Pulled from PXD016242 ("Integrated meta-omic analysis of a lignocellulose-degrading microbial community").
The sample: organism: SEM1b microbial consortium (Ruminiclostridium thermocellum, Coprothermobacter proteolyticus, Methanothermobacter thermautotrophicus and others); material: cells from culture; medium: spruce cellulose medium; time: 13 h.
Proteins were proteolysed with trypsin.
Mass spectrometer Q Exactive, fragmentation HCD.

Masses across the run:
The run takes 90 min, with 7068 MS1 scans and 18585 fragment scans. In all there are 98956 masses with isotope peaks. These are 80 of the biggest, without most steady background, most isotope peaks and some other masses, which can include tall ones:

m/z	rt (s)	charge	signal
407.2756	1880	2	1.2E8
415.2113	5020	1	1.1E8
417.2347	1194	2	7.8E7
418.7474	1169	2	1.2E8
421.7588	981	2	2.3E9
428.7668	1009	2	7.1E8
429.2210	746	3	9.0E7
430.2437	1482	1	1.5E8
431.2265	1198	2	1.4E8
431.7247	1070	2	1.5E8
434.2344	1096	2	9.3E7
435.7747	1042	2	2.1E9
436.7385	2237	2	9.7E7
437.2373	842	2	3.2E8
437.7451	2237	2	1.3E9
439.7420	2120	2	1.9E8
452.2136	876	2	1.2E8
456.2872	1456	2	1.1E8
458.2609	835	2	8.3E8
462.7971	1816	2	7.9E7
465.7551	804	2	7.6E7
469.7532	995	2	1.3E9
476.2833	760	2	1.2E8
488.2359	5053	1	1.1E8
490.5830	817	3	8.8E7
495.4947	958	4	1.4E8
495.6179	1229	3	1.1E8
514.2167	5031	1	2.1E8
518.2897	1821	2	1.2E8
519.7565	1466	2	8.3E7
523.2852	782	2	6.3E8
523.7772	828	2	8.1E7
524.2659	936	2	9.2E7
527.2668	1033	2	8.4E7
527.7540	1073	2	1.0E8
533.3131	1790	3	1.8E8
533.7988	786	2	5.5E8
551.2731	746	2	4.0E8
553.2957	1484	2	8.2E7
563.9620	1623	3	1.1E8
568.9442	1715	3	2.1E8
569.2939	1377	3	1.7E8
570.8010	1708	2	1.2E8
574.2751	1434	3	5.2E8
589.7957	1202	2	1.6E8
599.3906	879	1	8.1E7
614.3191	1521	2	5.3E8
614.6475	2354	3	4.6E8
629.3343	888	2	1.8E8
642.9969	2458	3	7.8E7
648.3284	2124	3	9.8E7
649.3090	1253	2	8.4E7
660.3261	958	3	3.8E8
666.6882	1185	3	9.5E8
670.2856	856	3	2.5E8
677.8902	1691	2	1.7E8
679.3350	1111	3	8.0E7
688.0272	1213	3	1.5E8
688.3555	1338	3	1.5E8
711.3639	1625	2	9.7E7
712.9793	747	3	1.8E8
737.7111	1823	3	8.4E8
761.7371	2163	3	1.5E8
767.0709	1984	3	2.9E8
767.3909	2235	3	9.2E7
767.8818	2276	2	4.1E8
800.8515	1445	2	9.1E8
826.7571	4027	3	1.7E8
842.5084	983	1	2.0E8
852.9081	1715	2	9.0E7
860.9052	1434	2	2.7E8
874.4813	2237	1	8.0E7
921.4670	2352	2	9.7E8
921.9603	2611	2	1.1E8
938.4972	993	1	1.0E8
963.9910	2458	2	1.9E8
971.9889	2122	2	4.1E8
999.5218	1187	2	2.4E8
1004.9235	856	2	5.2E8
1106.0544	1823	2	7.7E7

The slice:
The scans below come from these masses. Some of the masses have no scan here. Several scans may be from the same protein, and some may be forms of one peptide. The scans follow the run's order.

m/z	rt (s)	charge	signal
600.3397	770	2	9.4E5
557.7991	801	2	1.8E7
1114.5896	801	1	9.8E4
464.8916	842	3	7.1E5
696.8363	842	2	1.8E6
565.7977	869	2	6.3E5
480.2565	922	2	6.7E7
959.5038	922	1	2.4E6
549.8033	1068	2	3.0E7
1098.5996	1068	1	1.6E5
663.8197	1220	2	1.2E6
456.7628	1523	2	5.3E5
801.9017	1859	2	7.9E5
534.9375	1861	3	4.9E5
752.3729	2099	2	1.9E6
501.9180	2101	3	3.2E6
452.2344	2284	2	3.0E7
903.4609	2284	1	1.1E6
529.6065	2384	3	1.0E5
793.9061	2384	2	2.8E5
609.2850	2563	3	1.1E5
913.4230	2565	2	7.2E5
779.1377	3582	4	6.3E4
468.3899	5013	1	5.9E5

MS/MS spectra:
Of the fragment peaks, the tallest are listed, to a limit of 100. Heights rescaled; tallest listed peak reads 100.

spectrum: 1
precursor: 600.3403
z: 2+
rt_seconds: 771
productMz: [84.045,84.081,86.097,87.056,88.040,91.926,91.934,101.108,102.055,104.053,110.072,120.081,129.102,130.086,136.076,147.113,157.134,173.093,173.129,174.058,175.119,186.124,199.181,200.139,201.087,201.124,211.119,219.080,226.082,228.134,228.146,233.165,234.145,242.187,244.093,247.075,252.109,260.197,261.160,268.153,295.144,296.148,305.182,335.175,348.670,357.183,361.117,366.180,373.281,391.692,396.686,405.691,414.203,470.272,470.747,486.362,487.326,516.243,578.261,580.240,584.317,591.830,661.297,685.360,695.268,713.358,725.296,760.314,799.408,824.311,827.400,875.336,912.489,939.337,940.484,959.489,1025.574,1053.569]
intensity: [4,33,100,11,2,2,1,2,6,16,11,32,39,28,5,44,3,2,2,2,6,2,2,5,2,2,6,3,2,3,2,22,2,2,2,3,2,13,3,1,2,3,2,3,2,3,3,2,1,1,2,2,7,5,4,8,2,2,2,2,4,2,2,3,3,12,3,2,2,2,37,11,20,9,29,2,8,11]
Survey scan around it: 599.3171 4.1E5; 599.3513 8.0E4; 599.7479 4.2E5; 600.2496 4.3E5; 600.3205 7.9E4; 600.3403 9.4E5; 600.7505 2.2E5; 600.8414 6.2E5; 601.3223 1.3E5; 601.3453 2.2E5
Interpreted peaks: 86.10: Imm-L/I, 147.11: y1, 129.10: y1-H2O, 827.40: b7, 84.08: Imm-K-NH3, 940.48: b8, 130.09: y1-NH3, 912.49: a8, 260.20: y2, 713.36: b6, 1053.57: b9, 87.06: Imm-N, 1025.57: a9, 414.20: b7^2, 211.12: b2-NH3, 102.06: Imm-E, 200.14: int. NL-CO, 470.27: b4, 584.32: b5, 470.75: b8^2, 84.05: Imm-E-H2O, 357.18: b6^2, 685.36: a6, 228.13: int. NL, 228.15: b2, 244.09: int. EN, 591.83: prec-NH3^2, 405.69: b7-NH3^2, 242.19: y2-H2O, 226.08: int. EN-H2O, 101.11: Imm-K, 348.67: b6-NH3^2, 799.41: a7, 487.33: y4, 373.28: y3
Shortlist:
- ARIENENLIK: 99%
Source protein: Metal dependent phosphohydrolase (Cthe_0145, A3DBQ7, Acetivibrio thermocellus)
Probably mixed in: FIDEDEM[Oxidation]ER [z=2] - 175.12: y1, 261.16: b2, 580.24: y4, 695.27: y5, 824.31: y6, 939.34: y7

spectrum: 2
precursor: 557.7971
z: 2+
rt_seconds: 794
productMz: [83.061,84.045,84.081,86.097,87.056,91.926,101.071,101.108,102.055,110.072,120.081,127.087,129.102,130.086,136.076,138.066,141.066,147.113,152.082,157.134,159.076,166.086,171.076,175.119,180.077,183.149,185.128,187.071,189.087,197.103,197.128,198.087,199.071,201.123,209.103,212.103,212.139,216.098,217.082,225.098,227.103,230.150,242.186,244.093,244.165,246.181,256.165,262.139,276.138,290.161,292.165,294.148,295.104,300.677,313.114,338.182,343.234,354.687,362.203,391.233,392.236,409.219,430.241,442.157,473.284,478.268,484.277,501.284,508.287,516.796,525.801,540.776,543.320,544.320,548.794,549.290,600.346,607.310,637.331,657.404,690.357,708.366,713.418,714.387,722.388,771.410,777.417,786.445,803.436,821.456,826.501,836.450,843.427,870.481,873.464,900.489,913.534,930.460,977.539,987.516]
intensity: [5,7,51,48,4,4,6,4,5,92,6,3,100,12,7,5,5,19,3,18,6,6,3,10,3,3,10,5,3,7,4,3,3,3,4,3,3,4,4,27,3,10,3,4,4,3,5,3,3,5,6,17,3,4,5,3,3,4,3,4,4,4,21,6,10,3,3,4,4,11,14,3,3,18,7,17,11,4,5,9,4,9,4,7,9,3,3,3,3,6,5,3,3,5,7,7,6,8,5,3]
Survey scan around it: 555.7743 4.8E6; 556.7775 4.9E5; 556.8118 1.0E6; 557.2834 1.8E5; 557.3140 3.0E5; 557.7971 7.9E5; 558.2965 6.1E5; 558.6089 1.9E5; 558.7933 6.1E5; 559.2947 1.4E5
Interpreted peaks: 129.10: y1-H2O, 110.07: Imm-H, 84.08: Imm-K-NH3, 86.10: Imm-L/I, 225.10: b2, 147.11: y1, 549.29: prec-NH3^2, 294.15: y2, 525.80: prec-CH4SO^2, 130.09: y1-NH3, 230.15: y2-CH4SO, 708.37: b7, 84.05: Imm-E-H2O, 197.10: a2, 548.79: prec-H2O^2, 913.53: y9-CH4SO, 821.46: b8, 637.33: b6, 826.50: y8-CH4SO, 977.54: y9, 102.06: Imm-E, 101.11: Imm-K, 713.42: y7-CH4SO, 508.29: b5, 607.31: y5, 690.36: b7-H2O, 354.69: b7^2, 409.22: b4, 338.18: b3, 343.23: y3-CH4SO, 276.14: y2-H2O, 478.27: y4, 777.42: y7, 803.44: b8-H2O
Shortlist:
- HSLAVEAIM[Oxidation]K: 90%
Source protein: Metal dependent phosphohydrolase (Cthe_0145, A3DBQ7, Acetivibrio thermocellus)
Probably mixed in: VM[Oxidation]VGGGPISQR [z=2] - 175.12: y1, 600.35: y5, 714.39: y7, 771.41: y8, 870.48: y9

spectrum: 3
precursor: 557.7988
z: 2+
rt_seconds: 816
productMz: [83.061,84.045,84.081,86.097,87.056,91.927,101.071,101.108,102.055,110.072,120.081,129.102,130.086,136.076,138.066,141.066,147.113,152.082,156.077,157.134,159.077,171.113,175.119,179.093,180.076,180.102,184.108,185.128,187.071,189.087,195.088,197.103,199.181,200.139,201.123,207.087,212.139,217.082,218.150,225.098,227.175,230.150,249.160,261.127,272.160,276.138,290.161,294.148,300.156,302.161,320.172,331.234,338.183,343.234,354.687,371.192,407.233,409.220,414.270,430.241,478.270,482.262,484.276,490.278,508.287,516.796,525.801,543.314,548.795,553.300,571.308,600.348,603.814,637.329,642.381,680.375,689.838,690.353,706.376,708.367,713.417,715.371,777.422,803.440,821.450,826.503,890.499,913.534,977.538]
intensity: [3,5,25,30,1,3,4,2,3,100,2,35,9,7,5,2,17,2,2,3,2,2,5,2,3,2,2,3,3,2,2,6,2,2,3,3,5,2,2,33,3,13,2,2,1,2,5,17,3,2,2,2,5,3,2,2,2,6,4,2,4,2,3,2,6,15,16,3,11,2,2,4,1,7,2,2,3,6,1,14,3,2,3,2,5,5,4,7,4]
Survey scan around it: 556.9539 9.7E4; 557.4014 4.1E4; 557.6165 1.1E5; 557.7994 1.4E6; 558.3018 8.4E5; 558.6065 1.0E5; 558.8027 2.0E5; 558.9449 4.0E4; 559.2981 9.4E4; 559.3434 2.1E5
The same precursor as scan 2 and at about the same time. Recurring here: that scan's b7, b7^2, b8, y1, y2, y4, y7 and y9.
Interpreted peaks: 110.07: Imm-H, 129.10: y1-H2O, 225.10: b2, 86.10: Imm-L/I, 84.08: Imm-K-NH3, 294.15: y2, 147.11: y1, 525.80: prec-CH4SO^2, 708.37: b7, 230.15: y2-CH4SO, 548.80: prec-H2O^2, 130.09: y1-NH3, 637.33: b6, 913.53: y9-CH4SO, 197.10: a2, 409.22: b4, 690.35: b7-H2O, 508.29: b5, 338.18: b3, 821.45: b8, 84.05: Imm-E-H2O, 826.50: y8-CH4SO, 414.27: y4-CH4SO, 977.54: y9, 478.27: y4, 890.50: y8, 343.23: y3-CH4SO, 102.06: Imm-E, 157.13: int. LA-CO, 713.42: y7-CH4SO, 207.09: b2-H2O, 185.13: int. LA, 543.31: y5-CH4SO, 777.42: y7, 201.12: int. SL, 300.16: int. AVE, 354.69: b7^2, 803.44: b8-H2O, 407.23: y3, 320.17: b3-H2O, 371.19: int. AVEA, 276.14: y2-H2O, 171.11: int. AV, 642.38: y6-CH4SO, 680.38: a7, 101.11: Imm-K, 490.28: b5-H2O, 261.13: int. IM[Oxidation], 272.16: int. SLA, 706.38: y6
Shortlist:
- HSLAVEAIM[Oxidation]K: 99%
Source protein: Metal dependent phosphohydrolase (Cthe_0145, A3DBQ7, Acetivibrio thermocellus)

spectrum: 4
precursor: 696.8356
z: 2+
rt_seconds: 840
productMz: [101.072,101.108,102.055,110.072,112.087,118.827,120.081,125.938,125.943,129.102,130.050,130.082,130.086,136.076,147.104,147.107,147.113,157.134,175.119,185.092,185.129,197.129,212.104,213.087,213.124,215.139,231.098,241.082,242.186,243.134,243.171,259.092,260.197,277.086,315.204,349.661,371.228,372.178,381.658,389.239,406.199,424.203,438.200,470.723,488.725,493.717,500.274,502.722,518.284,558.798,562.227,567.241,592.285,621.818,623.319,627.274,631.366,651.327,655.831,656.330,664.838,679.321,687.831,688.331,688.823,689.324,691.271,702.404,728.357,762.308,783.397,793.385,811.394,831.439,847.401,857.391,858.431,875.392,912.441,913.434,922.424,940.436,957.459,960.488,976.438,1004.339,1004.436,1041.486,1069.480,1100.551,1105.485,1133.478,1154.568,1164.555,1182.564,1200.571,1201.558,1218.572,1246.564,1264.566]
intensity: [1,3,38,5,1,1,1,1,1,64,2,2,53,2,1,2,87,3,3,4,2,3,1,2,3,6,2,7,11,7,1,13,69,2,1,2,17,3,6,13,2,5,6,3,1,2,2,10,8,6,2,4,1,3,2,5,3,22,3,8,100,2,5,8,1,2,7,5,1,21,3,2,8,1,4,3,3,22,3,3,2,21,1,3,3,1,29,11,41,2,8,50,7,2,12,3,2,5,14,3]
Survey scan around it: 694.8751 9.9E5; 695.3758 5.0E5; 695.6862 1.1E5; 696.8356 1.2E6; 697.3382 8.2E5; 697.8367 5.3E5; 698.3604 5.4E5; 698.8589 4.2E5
Interpreted peaks: 664.84: prec-CH4SO^2, 147.11: y1, 260.20: y2, 129.10: y1-H2O, 130.09: y1-NH3, 1133.48: b9, 1069.48: b9-CH4SO, 102.06: Imm-E, 1004.44: b8, 875.39: b7, 762.31: b6, 940.44: b8-CH4SO, 371.23: y3-H2O, 1246.56: b10, 389.24: y3, 259.09: int. EQ[Deamidated], 1182.56: b10-CH4SO, 242.19: y2-H2O, 502.72: b8^2, 1105.49: a9, 688.33: prec-H2O^2+i, 518.28: y4, 811.39: b7-CH4SO, 243.13: int. LE, 241.08: int. EQ[Deamidated]-H2O, 691.27: b5, 438.20: b7^2, 215.14: int. LE-CO, 558.80: y9^2, 381.66: b6^2, 1218.57: a10, 687.83: prec-H2O^2, 702.40: y6, 627.27: b5-CH4SO, 567.24: b9^2, 847.40: a7, 960.49: y8, 631.37: y5, 372.18: int. LEE, 101.11: Imm-K, 157.13: int. AL-CO, 976.44: a8, 213.09: b2-CH4SO, 231.10: int. EQ[Deamidated]-CO, 500.27: y4-H2O, 493.72: b8-H2O^2, 562.23: b4, 277.09: b2, 185.13: int. AL, 623.32: y10^2, 243.17: y2-NH3, 831.44: y7, 112.09: Imm-R-NH3
Shortlist:
- M[Oxidation]EREQ[Deamidated]ALEELK: 99%
Source protein: Metal dependent phosphohydrolase (Cthe_0145, A3DBQ7, Acetivibrio thermocellus)

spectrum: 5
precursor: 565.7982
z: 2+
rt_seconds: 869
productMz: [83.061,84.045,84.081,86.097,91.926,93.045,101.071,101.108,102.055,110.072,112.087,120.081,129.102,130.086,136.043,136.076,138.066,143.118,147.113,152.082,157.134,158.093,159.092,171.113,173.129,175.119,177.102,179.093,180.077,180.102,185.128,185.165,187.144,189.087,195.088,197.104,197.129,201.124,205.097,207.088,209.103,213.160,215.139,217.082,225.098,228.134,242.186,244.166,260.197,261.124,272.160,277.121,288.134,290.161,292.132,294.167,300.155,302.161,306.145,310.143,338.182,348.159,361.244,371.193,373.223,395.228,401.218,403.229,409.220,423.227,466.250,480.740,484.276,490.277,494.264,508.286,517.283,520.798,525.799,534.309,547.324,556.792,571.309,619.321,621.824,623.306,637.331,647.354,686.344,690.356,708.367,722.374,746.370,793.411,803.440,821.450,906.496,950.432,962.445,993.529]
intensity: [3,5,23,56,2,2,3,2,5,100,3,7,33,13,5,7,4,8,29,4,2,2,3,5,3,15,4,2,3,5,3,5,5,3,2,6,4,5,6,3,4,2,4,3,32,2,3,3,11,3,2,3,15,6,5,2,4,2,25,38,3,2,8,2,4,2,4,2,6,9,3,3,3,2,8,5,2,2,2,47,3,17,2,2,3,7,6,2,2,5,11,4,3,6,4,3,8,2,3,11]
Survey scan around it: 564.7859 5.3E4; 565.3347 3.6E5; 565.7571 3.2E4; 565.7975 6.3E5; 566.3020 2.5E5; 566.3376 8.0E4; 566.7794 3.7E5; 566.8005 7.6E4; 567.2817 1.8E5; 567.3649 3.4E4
Compared with scan 3, this peptide measures about 16.00 Da heavier. Recurring here: that scan's b2, b3, b4, b5, b6, b7, b8 and y1. Shifted by that mass: that scan's y2 to 310.14, y3 to 423.23, y4 to 494.26, y6 to 722.37, y7 to 793.41.
Interpreted peaks: 110.07: Imm-H, 86.10: Imm-L/I, 310.14: y2, 129.10: y1-H2O, 225.10: b2, 147.11: y1, 84.08: Imm-K-NH3, 556.79: prec-H2O^2, 130.09: y1-NH3, 708.37: b7, 993.53: y9, 423.23: y3, 494.26: y4, 906.50: y8, 143.12: int. AV-CO, 623.31: y5, 793.41: y7, 197.10: a2, 637.33: b6, 409.22: b4, 171.11: int. AV, 292.13: y2-H2O, 201.12: int. SL, 102.06: Imm-E, 508.29: b5, 690.36: b7-H2O, 84.05: Imm-E-H2O, 803.44: b8-H2O, 300.16: int. AVE, 722.37: y6, 338.18: b3, 277.12: int. IM[Dioxidation], 185.13: int. LA, 821.45: b8, 173.13: int. SL-CO, 207.09: b2-H2O, 371.19: int. AVEA, 101.11: Imm-K, 619.32: b6-H2O, 272.16: int. SLA, 157.13: int. LA-CO, 490.28: b5-H2O, 348.16: int. AIM[Dioxidation]
Shortlist:
- HSLAVEAIM[Dioxidation]K: 90%
Source protein: Metal dependent phosphohydrolase (Cthe_0145, A3DBQ7, Acetivibrio thermocellus)

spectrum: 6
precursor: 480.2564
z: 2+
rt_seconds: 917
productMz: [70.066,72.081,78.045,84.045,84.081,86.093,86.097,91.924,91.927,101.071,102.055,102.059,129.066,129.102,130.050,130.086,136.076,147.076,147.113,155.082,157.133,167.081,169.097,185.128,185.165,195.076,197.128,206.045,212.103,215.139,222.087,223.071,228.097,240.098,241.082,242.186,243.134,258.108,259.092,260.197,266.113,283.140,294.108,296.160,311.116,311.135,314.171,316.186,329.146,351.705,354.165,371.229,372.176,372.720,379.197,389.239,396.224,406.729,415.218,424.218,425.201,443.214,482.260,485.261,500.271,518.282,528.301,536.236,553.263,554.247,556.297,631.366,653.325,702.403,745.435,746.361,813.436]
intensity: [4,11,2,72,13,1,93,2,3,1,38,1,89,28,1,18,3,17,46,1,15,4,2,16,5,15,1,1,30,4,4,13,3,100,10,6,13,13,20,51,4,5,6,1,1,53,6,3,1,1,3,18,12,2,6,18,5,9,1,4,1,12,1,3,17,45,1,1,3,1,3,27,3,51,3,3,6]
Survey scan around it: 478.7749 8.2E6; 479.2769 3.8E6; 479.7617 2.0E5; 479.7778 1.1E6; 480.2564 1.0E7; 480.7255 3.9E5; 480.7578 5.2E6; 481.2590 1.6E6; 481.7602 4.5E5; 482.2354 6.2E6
Against scan 4, the neutral mass is about 433.16 Da lighter. Recurring here: scan 4's y1, y2, y3, y4, y5 and y6. Shifted by that mass: scan 4's b5 to 258.11 (b2 here), b6 to 329.15 (b3 here).
Interpreted peaks: 240.10: b2-H2O, 86.10: Imm-L/I, 84.05: Imm-E-H2O, 311.14: b3-H2O, 702.40: y6, 260.20: y2, 147.11: y1, 518.28: y4, 102.06: a1, 129.10: y1-H2O, 631.37: y5, 259.09: int. EE, 389.24: y3, 371.23: y3-H2O, 130.09: y1-NH3, 500.27: y4-H2O, 185.13: int. AL, 157.13: int. AL-CO, 84.08: Imm-K-NH3, 243.13: int. LE, 258.11: b2, 372.18: int. LEE, 443.21: int. ALEE, 241.08: b2-NH3, 406.73: y7-H2O^2, 242.19: y2-H2O, 314.17: int. ALE, 813.44: y7-NH3, 215.14: int. LE-CO, 424.22: b4-H2O, 354.17: int. LEE-H2O, 485.26: int. LEEL, 316.19: y5^2, 553.26: b5-H2O, 101.07: Imm-Q, 351.71: y6^2, 425.20: b4-NH3, 296.16: int. ALE-H2O, 554.25: b5-NH3, 329.15: b3
Shortlist:
- EQALEELK: 99%
Source protein: Metal dependent phosphohydrolase (Cthe_0145, A3DBQ7, Acetivibrio thermocellus)

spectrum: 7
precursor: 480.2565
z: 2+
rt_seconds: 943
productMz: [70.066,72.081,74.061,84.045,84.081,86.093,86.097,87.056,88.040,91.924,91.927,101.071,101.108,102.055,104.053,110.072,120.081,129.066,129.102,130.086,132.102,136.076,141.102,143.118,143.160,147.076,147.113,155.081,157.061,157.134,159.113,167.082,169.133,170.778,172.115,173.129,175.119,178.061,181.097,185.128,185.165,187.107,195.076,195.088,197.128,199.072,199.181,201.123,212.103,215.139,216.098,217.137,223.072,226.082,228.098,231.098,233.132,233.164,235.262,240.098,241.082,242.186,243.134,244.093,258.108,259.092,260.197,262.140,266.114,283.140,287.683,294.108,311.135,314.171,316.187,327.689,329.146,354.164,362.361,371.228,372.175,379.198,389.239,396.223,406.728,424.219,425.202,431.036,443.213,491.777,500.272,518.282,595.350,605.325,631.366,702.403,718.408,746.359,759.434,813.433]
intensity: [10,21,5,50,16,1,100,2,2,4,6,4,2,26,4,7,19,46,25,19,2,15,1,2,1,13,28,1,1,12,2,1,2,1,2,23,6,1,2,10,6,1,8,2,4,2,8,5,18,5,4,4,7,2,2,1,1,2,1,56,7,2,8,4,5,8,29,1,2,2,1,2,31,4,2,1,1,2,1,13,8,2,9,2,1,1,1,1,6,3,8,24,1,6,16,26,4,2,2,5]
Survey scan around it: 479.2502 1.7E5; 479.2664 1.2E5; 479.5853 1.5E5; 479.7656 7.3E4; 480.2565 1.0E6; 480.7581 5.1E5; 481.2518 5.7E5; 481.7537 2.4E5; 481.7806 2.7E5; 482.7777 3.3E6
The same precursor as scan 6 and at about the same time. Recurring here: scan 6's b3, y1, y2, y3, y4, y5, y5^2 and y6.
Interpreted peaks: 86.10: Imm-L/I, 240.10: b2-H2O, 84.05: Imm-E-H2O, 311.14: b3-H2O, 260.20: y2, 147.11: y1, 702.40: y6, 102.06: a1, 129.10: y1-H2O, 518.28: y4, 130.09: y1-NH3, 84.08: Imm-K-NH3, 631.37: y5, 371.23: y3-H2O, 157.13: int. AL-CO, 185.13: int. AL, 389.24: y3, 500.27: y4-H2O, 259.09: int. EE, 372.18: int. LEE, 243.13: int. LE, 241.08: b2-NH3, 443.21: int. ALEE, 813.43: y7-NH3, 258.11: b2, 215.14: int. LE-CO, 314.17: int. ALE, 101.07: Imm-Q, 354.16: int. LEE-H2O, 101.11: Imm-K, 242.19: y2-H2O, 316.19: y5^2, 231.10: int. EE-CO, 406.73: y7-H2O^2, 425.20: b4-NH3, 329.15: b3, 424.22: b4-H2O
Shortlist:
- EQALEELK: 99%
Source protein: Metal dependent phosphohydrolase (Cthe_0145, A3DBQ7, Acetivibrio thermocellus)

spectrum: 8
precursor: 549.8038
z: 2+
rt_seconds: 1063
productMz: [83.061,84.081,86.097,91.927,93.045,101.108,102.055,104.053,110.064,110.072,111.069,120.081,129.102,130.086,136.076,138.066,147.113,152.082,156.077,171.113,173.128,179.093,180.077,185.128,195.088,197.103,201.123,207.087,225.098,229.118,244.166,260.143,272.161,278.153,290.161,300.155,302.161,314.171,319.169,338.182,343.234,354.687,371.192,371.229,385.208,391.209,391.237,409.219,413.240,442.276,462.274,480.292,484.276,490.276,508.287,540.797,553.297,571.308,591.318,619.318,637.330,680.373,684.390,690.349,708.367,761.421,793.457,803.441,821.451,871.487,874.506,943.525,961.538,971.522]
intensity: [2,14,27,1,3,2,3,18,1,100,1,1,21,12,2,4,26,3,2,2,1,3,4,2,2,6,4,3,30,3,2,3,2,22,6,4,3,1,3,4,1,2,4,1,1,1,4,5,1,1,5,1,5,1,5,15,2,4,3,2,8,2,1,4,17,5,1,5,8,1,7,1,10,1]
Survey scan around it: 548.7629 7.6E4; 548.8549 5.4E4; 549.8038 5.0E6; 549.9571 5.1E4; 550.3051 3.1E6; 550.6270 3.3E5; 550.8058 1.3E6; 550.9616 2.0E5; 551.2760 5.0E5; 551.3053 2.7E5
Against scan 2, the neutral mass is about 15.99 Da lighter. Shared peaks include scan 2's b3, b4, b5, b6, b7, b7^2, b8 and y1. Shifted by that mass: that scan's y2 to 278.15, y4 to 462.27, y5 to 591.32, y7 to 761.42, y9 to 961.54.
Interpreted peaks: 110.07: Imm-H, 225.10: b2, 86.10: Imm-L/I, 147.11: y1, 278.15: y2, 129.10: y1-H2O, 104.05: Imm-M, 708.37: b7, 540.80: prec-H2O^2, 84.08: Imm-K-NH3, 130.09: y1-NH3, 961.54: y9, 637.33: b6, 821.45: b8, 874.51: y8, 197.10: a2, 462.27: y4, 409.22: b4, 803.44: b8-H2O, 508.29: b5, 761.42: y7, 371.19: int. AVEA, 201.12: int. SL, 391.24: y3, 300.16: int. AVE, 338.18: b3, 260.14: y2-H2O, 229.12: int. VE, 207.09: b2-H2O, 102.06: Imm-E, 591.32: y5, 319.17: b6^2, 619.32: b6-H2O, 354.69: b7^2, 101.11: Imm-K, 272.16: int. SLA, 680.37: a7, 171.11: int. AV, 185.13: int. LA, 490.28: b5-H2O, 314.17: int. EAI, 793.46: a8, 480.29: a5, 173.13: int. SL-CO, 413.24: int. LAVE, 371.23: int. SLAV, 391.21: b4-H2O, 943.53: y9-H2O
Shortlist:
- HSLAVEAIMK: 99%
Source protein: Metal dependent phosphohydrolase (Cthe_0145, A3DBQ7, Acetivibrio thermocellus)

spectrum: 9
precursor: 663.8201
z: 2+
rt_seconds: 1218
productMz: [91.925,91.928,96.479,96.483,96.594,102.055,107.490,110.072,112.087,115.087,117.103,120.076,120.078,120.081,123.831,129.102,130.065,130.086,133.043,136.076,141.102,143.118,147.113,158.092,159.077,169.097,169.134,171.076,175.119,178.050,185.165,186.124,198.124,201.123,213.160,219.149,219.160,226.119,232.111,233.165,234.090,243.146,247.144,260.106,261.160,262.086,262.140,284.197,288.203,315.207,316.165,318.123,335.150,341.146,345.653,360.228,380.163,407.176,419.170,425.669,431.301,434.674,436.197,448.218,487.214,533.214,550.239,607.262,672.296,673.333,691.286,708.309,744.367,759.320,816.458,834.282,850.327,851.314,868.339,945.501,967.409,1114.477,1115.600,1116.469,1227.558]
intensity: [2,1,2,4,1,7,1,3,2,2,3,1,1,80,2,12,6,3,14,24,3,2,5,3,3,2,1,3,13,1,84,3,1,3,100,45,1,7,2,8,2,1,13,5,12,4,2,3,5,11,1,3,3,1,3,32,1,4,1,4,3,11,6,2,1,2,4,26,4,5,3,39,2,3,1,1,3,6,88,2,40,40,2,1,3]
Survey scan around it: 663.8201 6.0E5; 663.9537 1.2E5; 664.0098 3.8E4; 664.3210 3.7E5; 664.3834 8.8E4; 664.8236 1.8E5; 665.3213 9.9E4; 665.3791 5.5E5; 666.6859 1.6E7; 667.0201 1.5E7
Interpreted peaks: 213.16: b2, 868.34: y7, 185.17: a2, 120.08: Imm-F, 219.15: int. FV-CO, 1114.48: y9, 967.41: y8, 708.31: y6, 360.23: b3, 607.26: y5, 133.04: Imm-C(cam), 247.14: int. FV, 175.12: y1, 261.16: int. LF, 434.67: y7^2, 233.17: int. LF-CO, 851.31: y7-NH3, 436.20: y3, 260.11: int. VC[Carbamidomethyl], 407.18: int. FVC[Carbamidomethyl], 550.24: y4, 425.67: y7-H2O^2, 262.09: int. C[Carbamidomethyl]T, 318.12: y2-NH3, 335.15: y2, 158.09: y1-NH3, 1227.56: y10, 691.29: y6-NH3, 345.65: y6-H2O^2, 850.33: y7-H2O, 159.08: int. TG, 533.21: y4-NH3, 232.11: int. VC[Carbamidomethyl]-CO, 234.09: int. C[Carbamidomethyl]T-CO, 112.09: Imm-R-NH3, 419.17: y3-NH3
Shortlist:
- VLFVC[Carbamidomethyl]TGNTC[Carbamidomethyl]R: 99%
Source protein: Protein tyrosine phosphatase (Cthe_2596, A3DIL7, Acetivibrio thermocellus)

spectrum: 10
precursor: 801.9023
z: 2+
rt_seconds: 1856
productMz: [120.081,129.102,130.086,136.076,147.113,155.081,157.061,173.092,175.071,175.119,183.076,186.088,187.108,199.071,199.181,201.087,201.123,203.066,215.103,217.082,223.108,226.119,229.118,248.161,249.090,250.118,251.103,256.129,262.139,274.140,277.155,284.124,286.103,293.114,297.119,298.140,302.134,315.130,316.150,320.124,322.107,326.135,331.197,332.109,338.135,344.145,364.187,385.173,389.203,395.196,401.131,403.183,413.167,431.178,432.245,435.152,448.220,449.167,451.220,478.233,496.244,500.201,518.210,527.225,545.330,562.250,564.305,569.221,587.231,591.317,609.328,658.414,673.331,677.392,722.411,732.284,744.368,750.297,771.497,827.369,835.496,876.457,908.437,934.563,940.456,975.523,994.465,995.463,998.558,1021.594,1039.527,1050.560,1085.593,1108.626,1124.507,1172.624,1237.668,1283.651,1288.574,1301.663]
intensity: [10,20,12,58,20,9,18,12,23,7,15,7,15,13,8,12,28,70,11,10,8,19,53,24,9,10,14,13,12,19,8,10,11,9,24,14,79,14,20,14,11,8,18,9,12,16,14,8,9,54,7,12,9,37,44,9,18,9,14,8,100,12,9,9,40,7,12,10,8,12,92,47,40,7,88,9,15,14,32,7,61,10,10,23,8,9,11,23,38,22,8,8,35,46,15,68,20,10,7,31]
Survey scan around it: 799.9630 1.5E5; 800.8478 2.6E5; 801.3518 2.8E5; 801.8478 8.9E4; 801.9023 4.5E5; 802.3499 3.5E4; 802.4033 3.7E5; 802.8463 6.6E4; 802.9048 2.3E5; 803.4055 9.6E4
Interpreted peaks: 496.24: y4, 609.33: y5, 722.41: y6, 302.13: b3, 203.07: b2, 1172.62: y10, 835.50: y7, 136.08: Imm-Y, 395.20: y3, 229.12: int. VE, 658.41: y6-CH4SO, 1108.63: y10-CH4SO, 432.25: y4-CH4SO, 545.33: y5-CH4SO, 998.56: y8, 431.18: b4, 1085.59: y9, 771.50: y7-CH4SO, 1301.66: y11, 201.12: int. VE-CO, 248.16: y2, 934.56: y8-CH4SO, 175.07: a2, 1021.59: y9-CH4SO, 316.15: int. VES, 147.11: y1, 129.10: y1-H2O, 1237.67: y11-CH4SO, 274.14: a3, 331.20: y3-CH4SO, 344.15: int. DVE, 187.11: int. DV-CO, 750.30: b7-H2O, 364.19: int. SYI, 251.10: int. SY, 298.14: int. VES-H2O, 451.22: int. SSYI, 320.12: int. SSY-H2O, 199.07: int. ES-H2O, 338.14: int. SSY, 591.32: y5-H2O, 403.18: a4, 500.20: b5-H2O, 130.09: y1-NH3, 994.47: b9, 215.10: int. DV, 1283.65: y11-H2O, 217.08: int. ES, 284.12: b3-H2O, 518.21: b5, 413.17: b4-H2O, 249.09: int. TM[Oxidation], 478.23: y4-H2O, 223.11: int. SY-CO, 326.14: int. DVE-H2O, 587.23: b6-H2O, 277.16: int. YI
Shortlist:
- SDVESSYIILTM[Oxidation]TK: 99%
Source protein: Protein tyrosine phosphatase (Cthe_2596, A3DIL7, Acetivibrio thermocellus)

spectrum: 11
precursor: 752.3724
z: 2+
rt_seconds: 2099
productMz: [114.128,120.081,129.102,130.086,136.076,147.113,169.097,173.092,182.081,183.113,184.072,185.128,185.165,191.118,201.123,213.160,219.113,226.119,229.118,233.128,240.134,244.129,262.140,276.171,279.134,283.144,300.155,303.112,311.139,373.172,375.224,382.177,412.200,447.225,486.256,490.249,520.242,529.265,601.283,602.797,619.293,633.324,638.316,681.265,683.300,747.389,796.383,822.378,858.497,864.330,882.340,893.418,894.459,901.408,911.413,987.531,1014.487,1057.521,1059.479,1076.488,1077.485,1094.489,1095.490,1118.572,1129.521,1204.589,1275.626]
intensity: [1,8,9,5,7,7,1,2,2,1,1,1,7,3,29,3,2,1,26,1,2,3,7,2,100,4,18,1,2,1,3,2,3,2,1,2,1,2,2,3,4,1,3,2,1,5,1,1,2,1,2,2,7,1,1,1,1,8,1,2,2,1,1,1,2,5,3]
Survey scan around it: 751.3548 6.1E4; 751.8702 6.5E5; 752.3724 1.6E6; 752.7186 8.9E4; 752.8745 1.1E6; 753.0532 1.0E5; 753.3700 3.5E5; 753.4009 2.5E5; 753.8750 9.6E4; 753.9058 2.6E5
Interpreted peaks: 201.12: a2, 229.12: b2, 300.16: b3, 129.10: y1-H2O, 120.08: Imm-F, 1057.52: y8, 136.08: Imm-Y, 262.14: y2, 894.46: y7, 147.11: y1, 1204.59: y9, 130.09: y1-NH3, 747.39: y6, 283.14: int. FY-CO, 619.29: y5, 602.80: y9^2, 191.12: int. AF-CO, 244.13: y2-H2O, 375.22: y3, 1275.63: y10, 638.32: y10^2, 276.17: int. FK, 601.28: y5-H2O, 447.23: b4, 219.11: int. AF, 490.25: y4, 1129.52: b9, 311.14: int. FY, 529.27: y8^2, 382.18: int. AFY, 520.24: int. FKED, 373.17: int. KED, 1014.49: b8, 185.13: int. LA, 486.26: int. KEDI
Shortlist:
- DLAFYFKEDIDK: 99%
Source protein: Metal dependent phosphohydrolase (Cthe_0145, A3DBQ7, Acetivibrio thermocellus)

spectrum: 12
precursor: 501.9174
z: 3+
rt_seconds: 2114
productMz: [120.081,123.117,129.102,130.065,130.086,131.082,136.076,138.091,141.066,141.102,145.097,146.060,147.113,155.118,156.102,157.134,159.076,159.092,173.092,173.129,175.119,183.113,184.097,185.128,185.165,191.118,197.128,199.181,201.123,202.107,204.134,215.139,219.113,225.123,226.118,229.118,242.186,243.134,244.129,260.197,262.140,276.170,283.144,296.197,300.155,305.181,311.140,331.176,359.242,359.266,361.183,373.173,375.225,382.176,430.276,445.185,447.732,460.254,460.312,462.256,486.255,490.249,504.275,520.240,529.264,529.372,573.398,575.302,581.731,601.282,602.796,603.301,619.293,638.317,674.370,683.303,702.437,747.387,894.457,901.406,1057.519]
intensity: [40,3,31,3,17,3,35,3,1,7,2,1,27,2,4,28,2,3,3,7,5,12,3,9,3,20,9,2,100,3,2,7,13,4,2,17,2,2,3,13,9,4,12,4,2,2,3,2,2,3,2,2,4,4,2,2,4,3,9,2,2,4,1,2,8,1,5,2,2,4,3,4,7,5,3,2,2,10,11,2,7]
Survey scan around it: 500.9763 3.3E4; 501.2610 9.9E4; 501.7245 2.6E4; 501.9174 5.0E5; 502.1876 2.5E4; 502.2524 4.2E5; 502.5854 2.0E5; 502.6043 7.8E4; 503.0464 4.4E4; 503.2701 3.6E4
Same neutral mass as scan 11, in a different charge state and at about the same time. The peaks in common include scan 11's y4, y5, y6, y7, y8, y8^2, y9^2 and y10^2.
Interpreted peaks: 201.12: a2, 120.08: Imm-F, 136.08: Imm-Y, 129.10: y1-H2O, 157.13: int. LA-CO, 147.11: y1, 191.12: int. AF-CO, 229.12: b2, 130.09: y1-NH3, 219.11: int. AF, 283.14: int. FY-CO, 894.46: y7, 747.39: y6, 262.14: y2, 185.13: int. LA, 529.26: y8^2, 619.29: y5, 1057.52: y8, 638.32: y10^2, 447.73: y7^2, 375.23: y3, 490.25: y4, 601.28: y5-H2O, 603.30: y9^2+i, 382.18: int. AFY, 276.17: int. FK, 311.14: int. FY, 602.80: y9^2, 244.13: y2-H2O, 300.16: b3, 520.24: int. FKED, 373.17: int. KED, 486.26: int. KEDI
Shortlist:
- DLAFYFKEDIDK: 99%
Source protein: Metal dependent phosphohydrolase (Cthe_0145, A3DBQ7, Acetivibrio thermocellus)

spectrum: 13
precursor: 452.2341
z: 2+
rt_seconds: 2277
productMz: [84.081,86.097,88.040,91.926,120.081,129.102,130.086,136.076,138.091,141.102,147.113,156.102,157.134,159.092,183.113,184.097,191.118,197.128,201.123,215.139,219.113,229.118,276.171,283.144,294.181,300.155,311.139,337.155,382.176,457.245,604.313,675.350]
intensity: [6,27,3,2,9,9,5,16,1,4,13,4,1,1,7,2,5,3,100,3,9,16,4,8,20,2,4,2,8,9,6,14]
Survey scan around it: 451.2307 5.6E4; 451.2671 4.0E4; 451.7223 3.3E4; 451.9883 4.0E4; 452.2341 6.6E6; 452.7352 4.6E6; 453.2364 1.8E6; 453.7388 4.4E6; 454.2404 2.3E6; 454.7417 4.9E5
Compared with scan 11, the neutral mass is about 600.28 Da lighter. The peaks in common include scan 11's b2, b3 and y1. Moved by the same mass: that scan's y7 to 294.18 (y2 here), y8 to 457.25 (y3 here), y9 to 604.31 (y4 here), y10 to 675.35 (y5 here).
Interpreted peaks: 201.12: a2, 86.10: Imm-L/I, 294.18: y2, 136.08: Imm-Y, 229.12: b2, 675.35: y5, 147.11: y1, 219.11: int. AF, 129.10: y1-H2O, 457.25: y3, 120.08: Imm-F, 382.18: int. AFY, 283.14: int. FY-CO, 604.31: y4, 84.08: Imm-K-NH3, 191.12: int. AF-CO, 130.09: y1-NH3, 311.14: int. FY, 276.17: y2-H2O, 88.04: a1, 300.16: b3
Shortlist:
- DLAFYFK: 99%
Source protein: Metal dependent phosphohydrolase (Cthe_0145, A3DBQ7, Acetivibrio thermocellus)

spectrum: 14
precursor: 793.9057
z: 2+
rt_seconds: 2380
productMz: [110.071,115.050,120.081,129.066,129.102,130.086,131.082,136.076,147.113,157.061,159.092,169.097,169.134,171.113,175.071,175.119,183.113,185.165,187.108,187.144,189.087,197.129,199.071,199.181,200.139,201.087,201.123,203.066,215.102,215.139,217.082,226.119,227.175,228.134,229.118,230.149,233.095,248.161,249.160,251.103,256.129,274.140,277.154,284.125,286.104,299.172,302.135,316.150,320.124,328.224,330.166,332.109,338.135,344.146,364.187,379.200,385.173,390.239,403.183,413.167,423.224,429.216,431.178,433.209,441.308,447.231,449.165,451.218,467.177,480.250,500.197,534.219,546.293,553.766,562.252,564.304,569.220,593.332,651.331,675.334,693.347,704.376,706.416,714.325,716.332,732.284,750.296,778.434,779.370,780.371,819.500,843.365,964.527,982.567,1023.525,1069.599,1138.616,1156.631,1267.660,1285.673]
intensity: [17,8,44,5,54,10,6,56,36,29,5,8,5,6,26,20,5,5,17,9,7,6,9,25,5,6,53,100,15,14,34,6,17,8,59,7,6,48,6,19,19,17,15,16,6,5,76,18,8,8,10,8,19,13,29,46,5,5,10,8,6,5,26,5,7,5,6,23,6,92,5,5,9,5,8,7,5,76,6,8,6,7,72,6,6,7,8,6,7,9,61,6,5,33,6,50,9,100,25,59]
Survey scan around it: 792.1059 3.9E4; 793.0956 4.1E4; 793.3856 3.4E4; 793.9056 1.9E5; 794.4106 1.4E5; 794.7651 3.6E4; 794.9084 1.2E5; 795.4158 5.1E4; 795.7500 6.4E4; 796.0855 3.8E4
Against scan 10, the neutral mass is about 15.99 Da lighter. Recurring here: scan 10's b2, b3, b4, y1 and y2. Moved by the same mass: that scan's y3 to 379.20, y4 to 480.25, y5 to 593.33, y6 to 706.42, y7 to 819.50.
Interpreted peaks: 1156.63: y10, 203.07: b2, 480.25: y4, 302.14: b3, 593.33: y5, 706.42: y6, 819.50: y7, 229.12: int. VE, 1285.67: y11, 136.08: Imm-Y, 129.10: y1-H2O, 201.12: int. VE-CO, 1069.60: y9, 248.16: y2, 379.20: y3, 147.11: y1, 217.08: int. ES, 982.57: y8, 364.19: int. SYI, 175.07: a2, 431.18: b4, 1267.66: y11-H2O, 199.18: int. II-CO, 451.22: int. SSYI, 251.10: int. SY, 338.14: int. SSY, 316.15: int. VES, 187.11: int. DV-CO, 274.14: a3, 227.18: int. II, 284.13: b3-H2O, 277.15: int. YI, 215.10: int. DV, 215.14: int. LT, 344.15: int. DVE, 130.09: y1-NH3, 403.18: a4, 187.14: int. LT-CO, 1138.62: y10-H2O, 199.07: int. ES-H2O, 750.30: b7-H2O, 320.12: int. SSY-H2O, 413.17: b4-H2O, 328.22: int. ILT, 189.09: int. ES-CO, 441.31: int. IILT, 230.15: y2-H2O, 467.18: int. ESSY, 233.10: int. TM, 249.16: int. YI-CO, 197.13: int. LT-H2O, 390.24: int. YII, 500.20: b5-H2O, 447.23: int. LTMT
Shortlist:
- SDVESSYIILTMTK: 99%
Source protein: Protein tyrosine phosphatase (Cthe_2596, A3DIL7, Acetivibrio thermocellus)

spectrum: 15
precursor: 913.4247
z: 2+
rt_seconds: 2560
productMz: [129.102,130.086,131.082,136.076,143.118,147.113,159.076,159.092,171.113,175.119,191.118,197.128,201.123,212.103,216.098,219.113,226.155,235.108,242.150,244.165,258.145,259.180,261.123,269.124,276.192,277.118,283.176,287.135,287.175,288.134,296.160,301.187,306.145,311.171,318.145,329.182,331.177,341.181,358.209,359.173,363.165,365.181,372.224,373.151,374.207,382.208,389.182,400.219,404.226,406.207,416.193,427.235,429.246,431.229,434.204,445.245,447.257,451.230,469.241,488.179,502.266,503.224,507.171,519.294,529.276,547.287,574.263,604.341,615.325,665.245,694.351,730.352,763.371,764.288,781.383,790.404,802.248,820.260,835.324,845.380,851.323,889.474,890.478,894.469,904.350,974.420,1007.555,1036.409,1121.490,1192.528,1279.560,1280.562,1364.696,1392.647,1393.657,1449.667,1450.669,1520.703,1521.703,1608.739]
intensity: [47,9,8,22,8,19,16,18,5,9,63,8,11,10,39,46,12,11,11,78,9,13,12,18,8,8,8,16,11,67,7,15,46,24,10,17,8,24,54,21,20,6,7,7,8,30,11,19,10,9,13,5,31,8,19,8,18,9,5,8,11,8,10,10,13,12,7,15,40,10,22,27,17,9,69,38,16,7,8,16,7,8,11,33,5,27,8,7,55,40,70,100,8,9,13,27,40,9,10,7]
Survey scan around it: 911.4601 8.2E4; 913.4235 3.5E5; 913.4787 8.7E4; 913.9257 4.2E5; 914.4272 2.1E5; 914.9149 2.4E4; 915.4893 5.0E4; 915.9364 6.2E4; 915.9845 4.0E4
Interpreted peaks: 1280.56: y11+i, 244.17: y2, 1279.56: y11, 288.13: b3-H2O, 191.12: a2, 1121.49: y9, 358.21: y3, 129.10: y1-H2O, 306.15: b3, 219.11: b2, 1192.53: y10, 1450.67: y13+i, 615.33: y5, 216.10: int. SAG, 429.25: y4, 974.42: y8, 730.35: y6, 1449.67: y13, 341.18: y3-NH3, 359.17: b4-H2O, 363.17: int. FSAG, 147.11: y1, 434.20: b5, 159.09: Imm-W, 329.18: int. SAGL, 845.38: y7, 159.08: int. SA, 529.28: b6-H2O, 1393.66: y12+i, 416.19: b5-H2O, 547.29: b6, 226.16: y2-H2O, 201.12: int. LS, 235.11: int. FS, 242.15: int. AGL, 507.17: int. FEDD, 212.10: int. NP, 519.29: a6, 1521.70: y14+i, 1392.65: y12, 1520.70: y14, 406.21: a5, 130.09: y1-NH3, 258.15: int. GLS, 131.08: int. SA-CO, 488.18: int. DDWA, 277.12: int. FE, 143.12: int. GL-CO, 373.15: int. DWA, 171.11: int. GL
Shortlist:
- AFSAGLSAFEDDWANPK: 99%
Source protein: Protein tyrosine phosphatase (Cthe_2596, A3DIL7, Acetivibrio thermocellus)

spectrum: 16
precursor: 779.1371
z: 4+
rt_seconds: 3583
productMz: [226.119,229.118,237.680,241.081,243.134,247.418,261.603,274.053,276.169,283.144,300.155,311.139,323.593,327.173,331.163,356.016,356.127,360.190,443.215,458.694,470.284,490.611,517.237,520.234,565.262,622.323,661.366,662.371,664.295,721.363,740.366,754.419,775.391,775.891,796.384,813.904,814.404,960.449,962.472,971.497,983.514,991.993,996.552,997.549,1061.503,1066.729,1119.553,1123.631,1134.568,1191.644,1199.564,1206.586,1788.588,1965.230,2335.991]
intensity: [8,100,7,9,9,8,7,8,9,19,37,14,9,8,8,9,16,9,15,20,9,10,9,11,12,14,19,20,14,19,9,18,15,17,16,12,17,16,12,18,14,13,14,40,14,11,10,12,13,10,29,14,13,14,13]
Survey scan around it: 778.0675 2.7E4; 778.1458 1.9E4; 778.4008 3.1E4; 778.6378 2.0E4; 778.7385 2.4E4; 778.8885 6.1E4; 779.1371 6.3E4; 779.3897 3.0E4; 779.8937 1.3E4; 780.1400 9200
Interpreted peaks: 229.12: b2, 300.16: b3, 1199.56: y10, 458.69: y7^2, 814.40: y14^2+i, 664.30: y5, 991.99: y17^2, 565.26: b9^2, 813.90: y14^2
Shortlist:
- DLAFYFKEDIDKWGLAGLLHDIDC[Carbamidomethyl]EK as its M+2 isotope: 90%
Source protein: Metal dependent phosphohydrolase (Cthe_0145, A3DBQ7, Acetivibrio thermocellus)

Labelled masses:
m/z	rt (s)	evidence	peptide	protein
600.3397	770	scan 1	ARIENENLIK	Metal dependent phosphohydrolase (A3DBQ7)
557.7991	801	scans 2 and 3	HSLAVEAIM[Oxidation]K	Metal dependent phosphohydrolase (A3DBQ7)
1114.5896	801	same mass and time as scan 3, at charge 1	HSLAVEAIM[Oxidation]K	Metal dependent phosphohydrolase (A3DBQ7)
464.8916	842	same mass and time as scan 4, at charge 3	M[Oxidation]EREQ[Deamidated]ALEELK	Metal dependent phosphohydrolase (A3DBQ7)
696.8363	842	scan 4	M[Oxidation]EREQ[Deamidated]ALEELK	Metal dependent phosphohydrolase (A3DBQ7)
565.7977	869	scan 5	HSLAVEAIM[Dioxidation]K	Metal dependent phosphohydrolase (A3DBQ7)
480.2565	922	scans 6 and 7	EQALEELK	Metal dependent phosphohydrolase (A3DBQ7)
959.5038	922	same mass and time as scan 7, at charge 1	EQALEELK	Metal dependent phosphohydrolase (A3DBQ7)
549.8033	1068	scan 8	HSLAVEAIMK	Metal dependent phosphohydrolase (A3DBQ7)
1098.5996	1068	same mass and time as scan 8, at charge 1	HSLAVEAIMK	Metal dependent phosphohydrolase (A3DBQ7)
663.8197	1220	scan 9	VLFVC[Carbamidomethyl]TGNTC[Carbamidomethyl]R	Protein tyrosine phosphatase (A3DIL7)
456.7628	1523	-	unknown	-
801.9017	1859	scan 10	SDVESSYIILTM[Oxidation]TK	Protein tyrosine phosphatase (A3DIL7)
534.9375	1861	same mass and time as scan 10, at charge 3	SDVESSYIILTM[Oxidation]TK	Protein tyrosine phosphatase (A3DIL7)
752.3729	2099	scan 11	DLAFYFKEDIDK	Metal dependent phosphohydrolase (A3DBQ7)
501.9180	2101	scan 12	DLAFYFKEDIDK	Metal dependent phosphohydrolase (A3DBQ7)
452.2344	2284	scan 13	DLAFYFK	Metal dependent phosphohydrolase (A3DBQ7)
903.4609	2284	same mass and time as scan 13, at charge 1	DLAFYFK	Metal dependent phosphohydrolase (A3DBQ7)
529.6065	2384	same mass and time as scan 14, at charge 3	SDVESSYIILTMTK	Protein tyrosine phosphatase (A3DIL7)
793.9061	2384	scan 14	SDVESSYIILTMTK	Protein tyrosine phosphatase (A3DIL7)
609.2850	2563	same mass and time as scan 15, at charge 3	AFSAGLSAFEDDWANPK	Protein tyrosine phosphatase (A3DIL7)
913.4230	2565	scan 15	AFSAGLSAFEDDWANPK	Protein tyrosine phosphatase (A3DIL7)
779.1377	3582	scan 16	DLAFYFKEDIDKWGLAGLLHDIDC[Carbamidomethyl]EK as its M+2 isotope	Metal dependent phosphohydrolase (A3DBQ7)
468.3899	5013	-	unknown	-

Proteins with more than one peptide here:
- Scans 1, 2, 3, 4, 5, 6, 7, 8, 11, 12, 13 and 16: 7 peptides of Metal dependent phosphohydrolase (Cthe_0145, A3DBQ7, Acetivibrio thermocellus). These scans cover residues 1-57 of its 183 residues.
- Scans 9, 10, 14 and 15: 3 peptides of Protein tyrosine phosphatase (Cthe_2596, A3DIL7, Acetivibrio thermocellus). These scans cover residues 4-14, 38-54 and 78-91 of its 159 residues.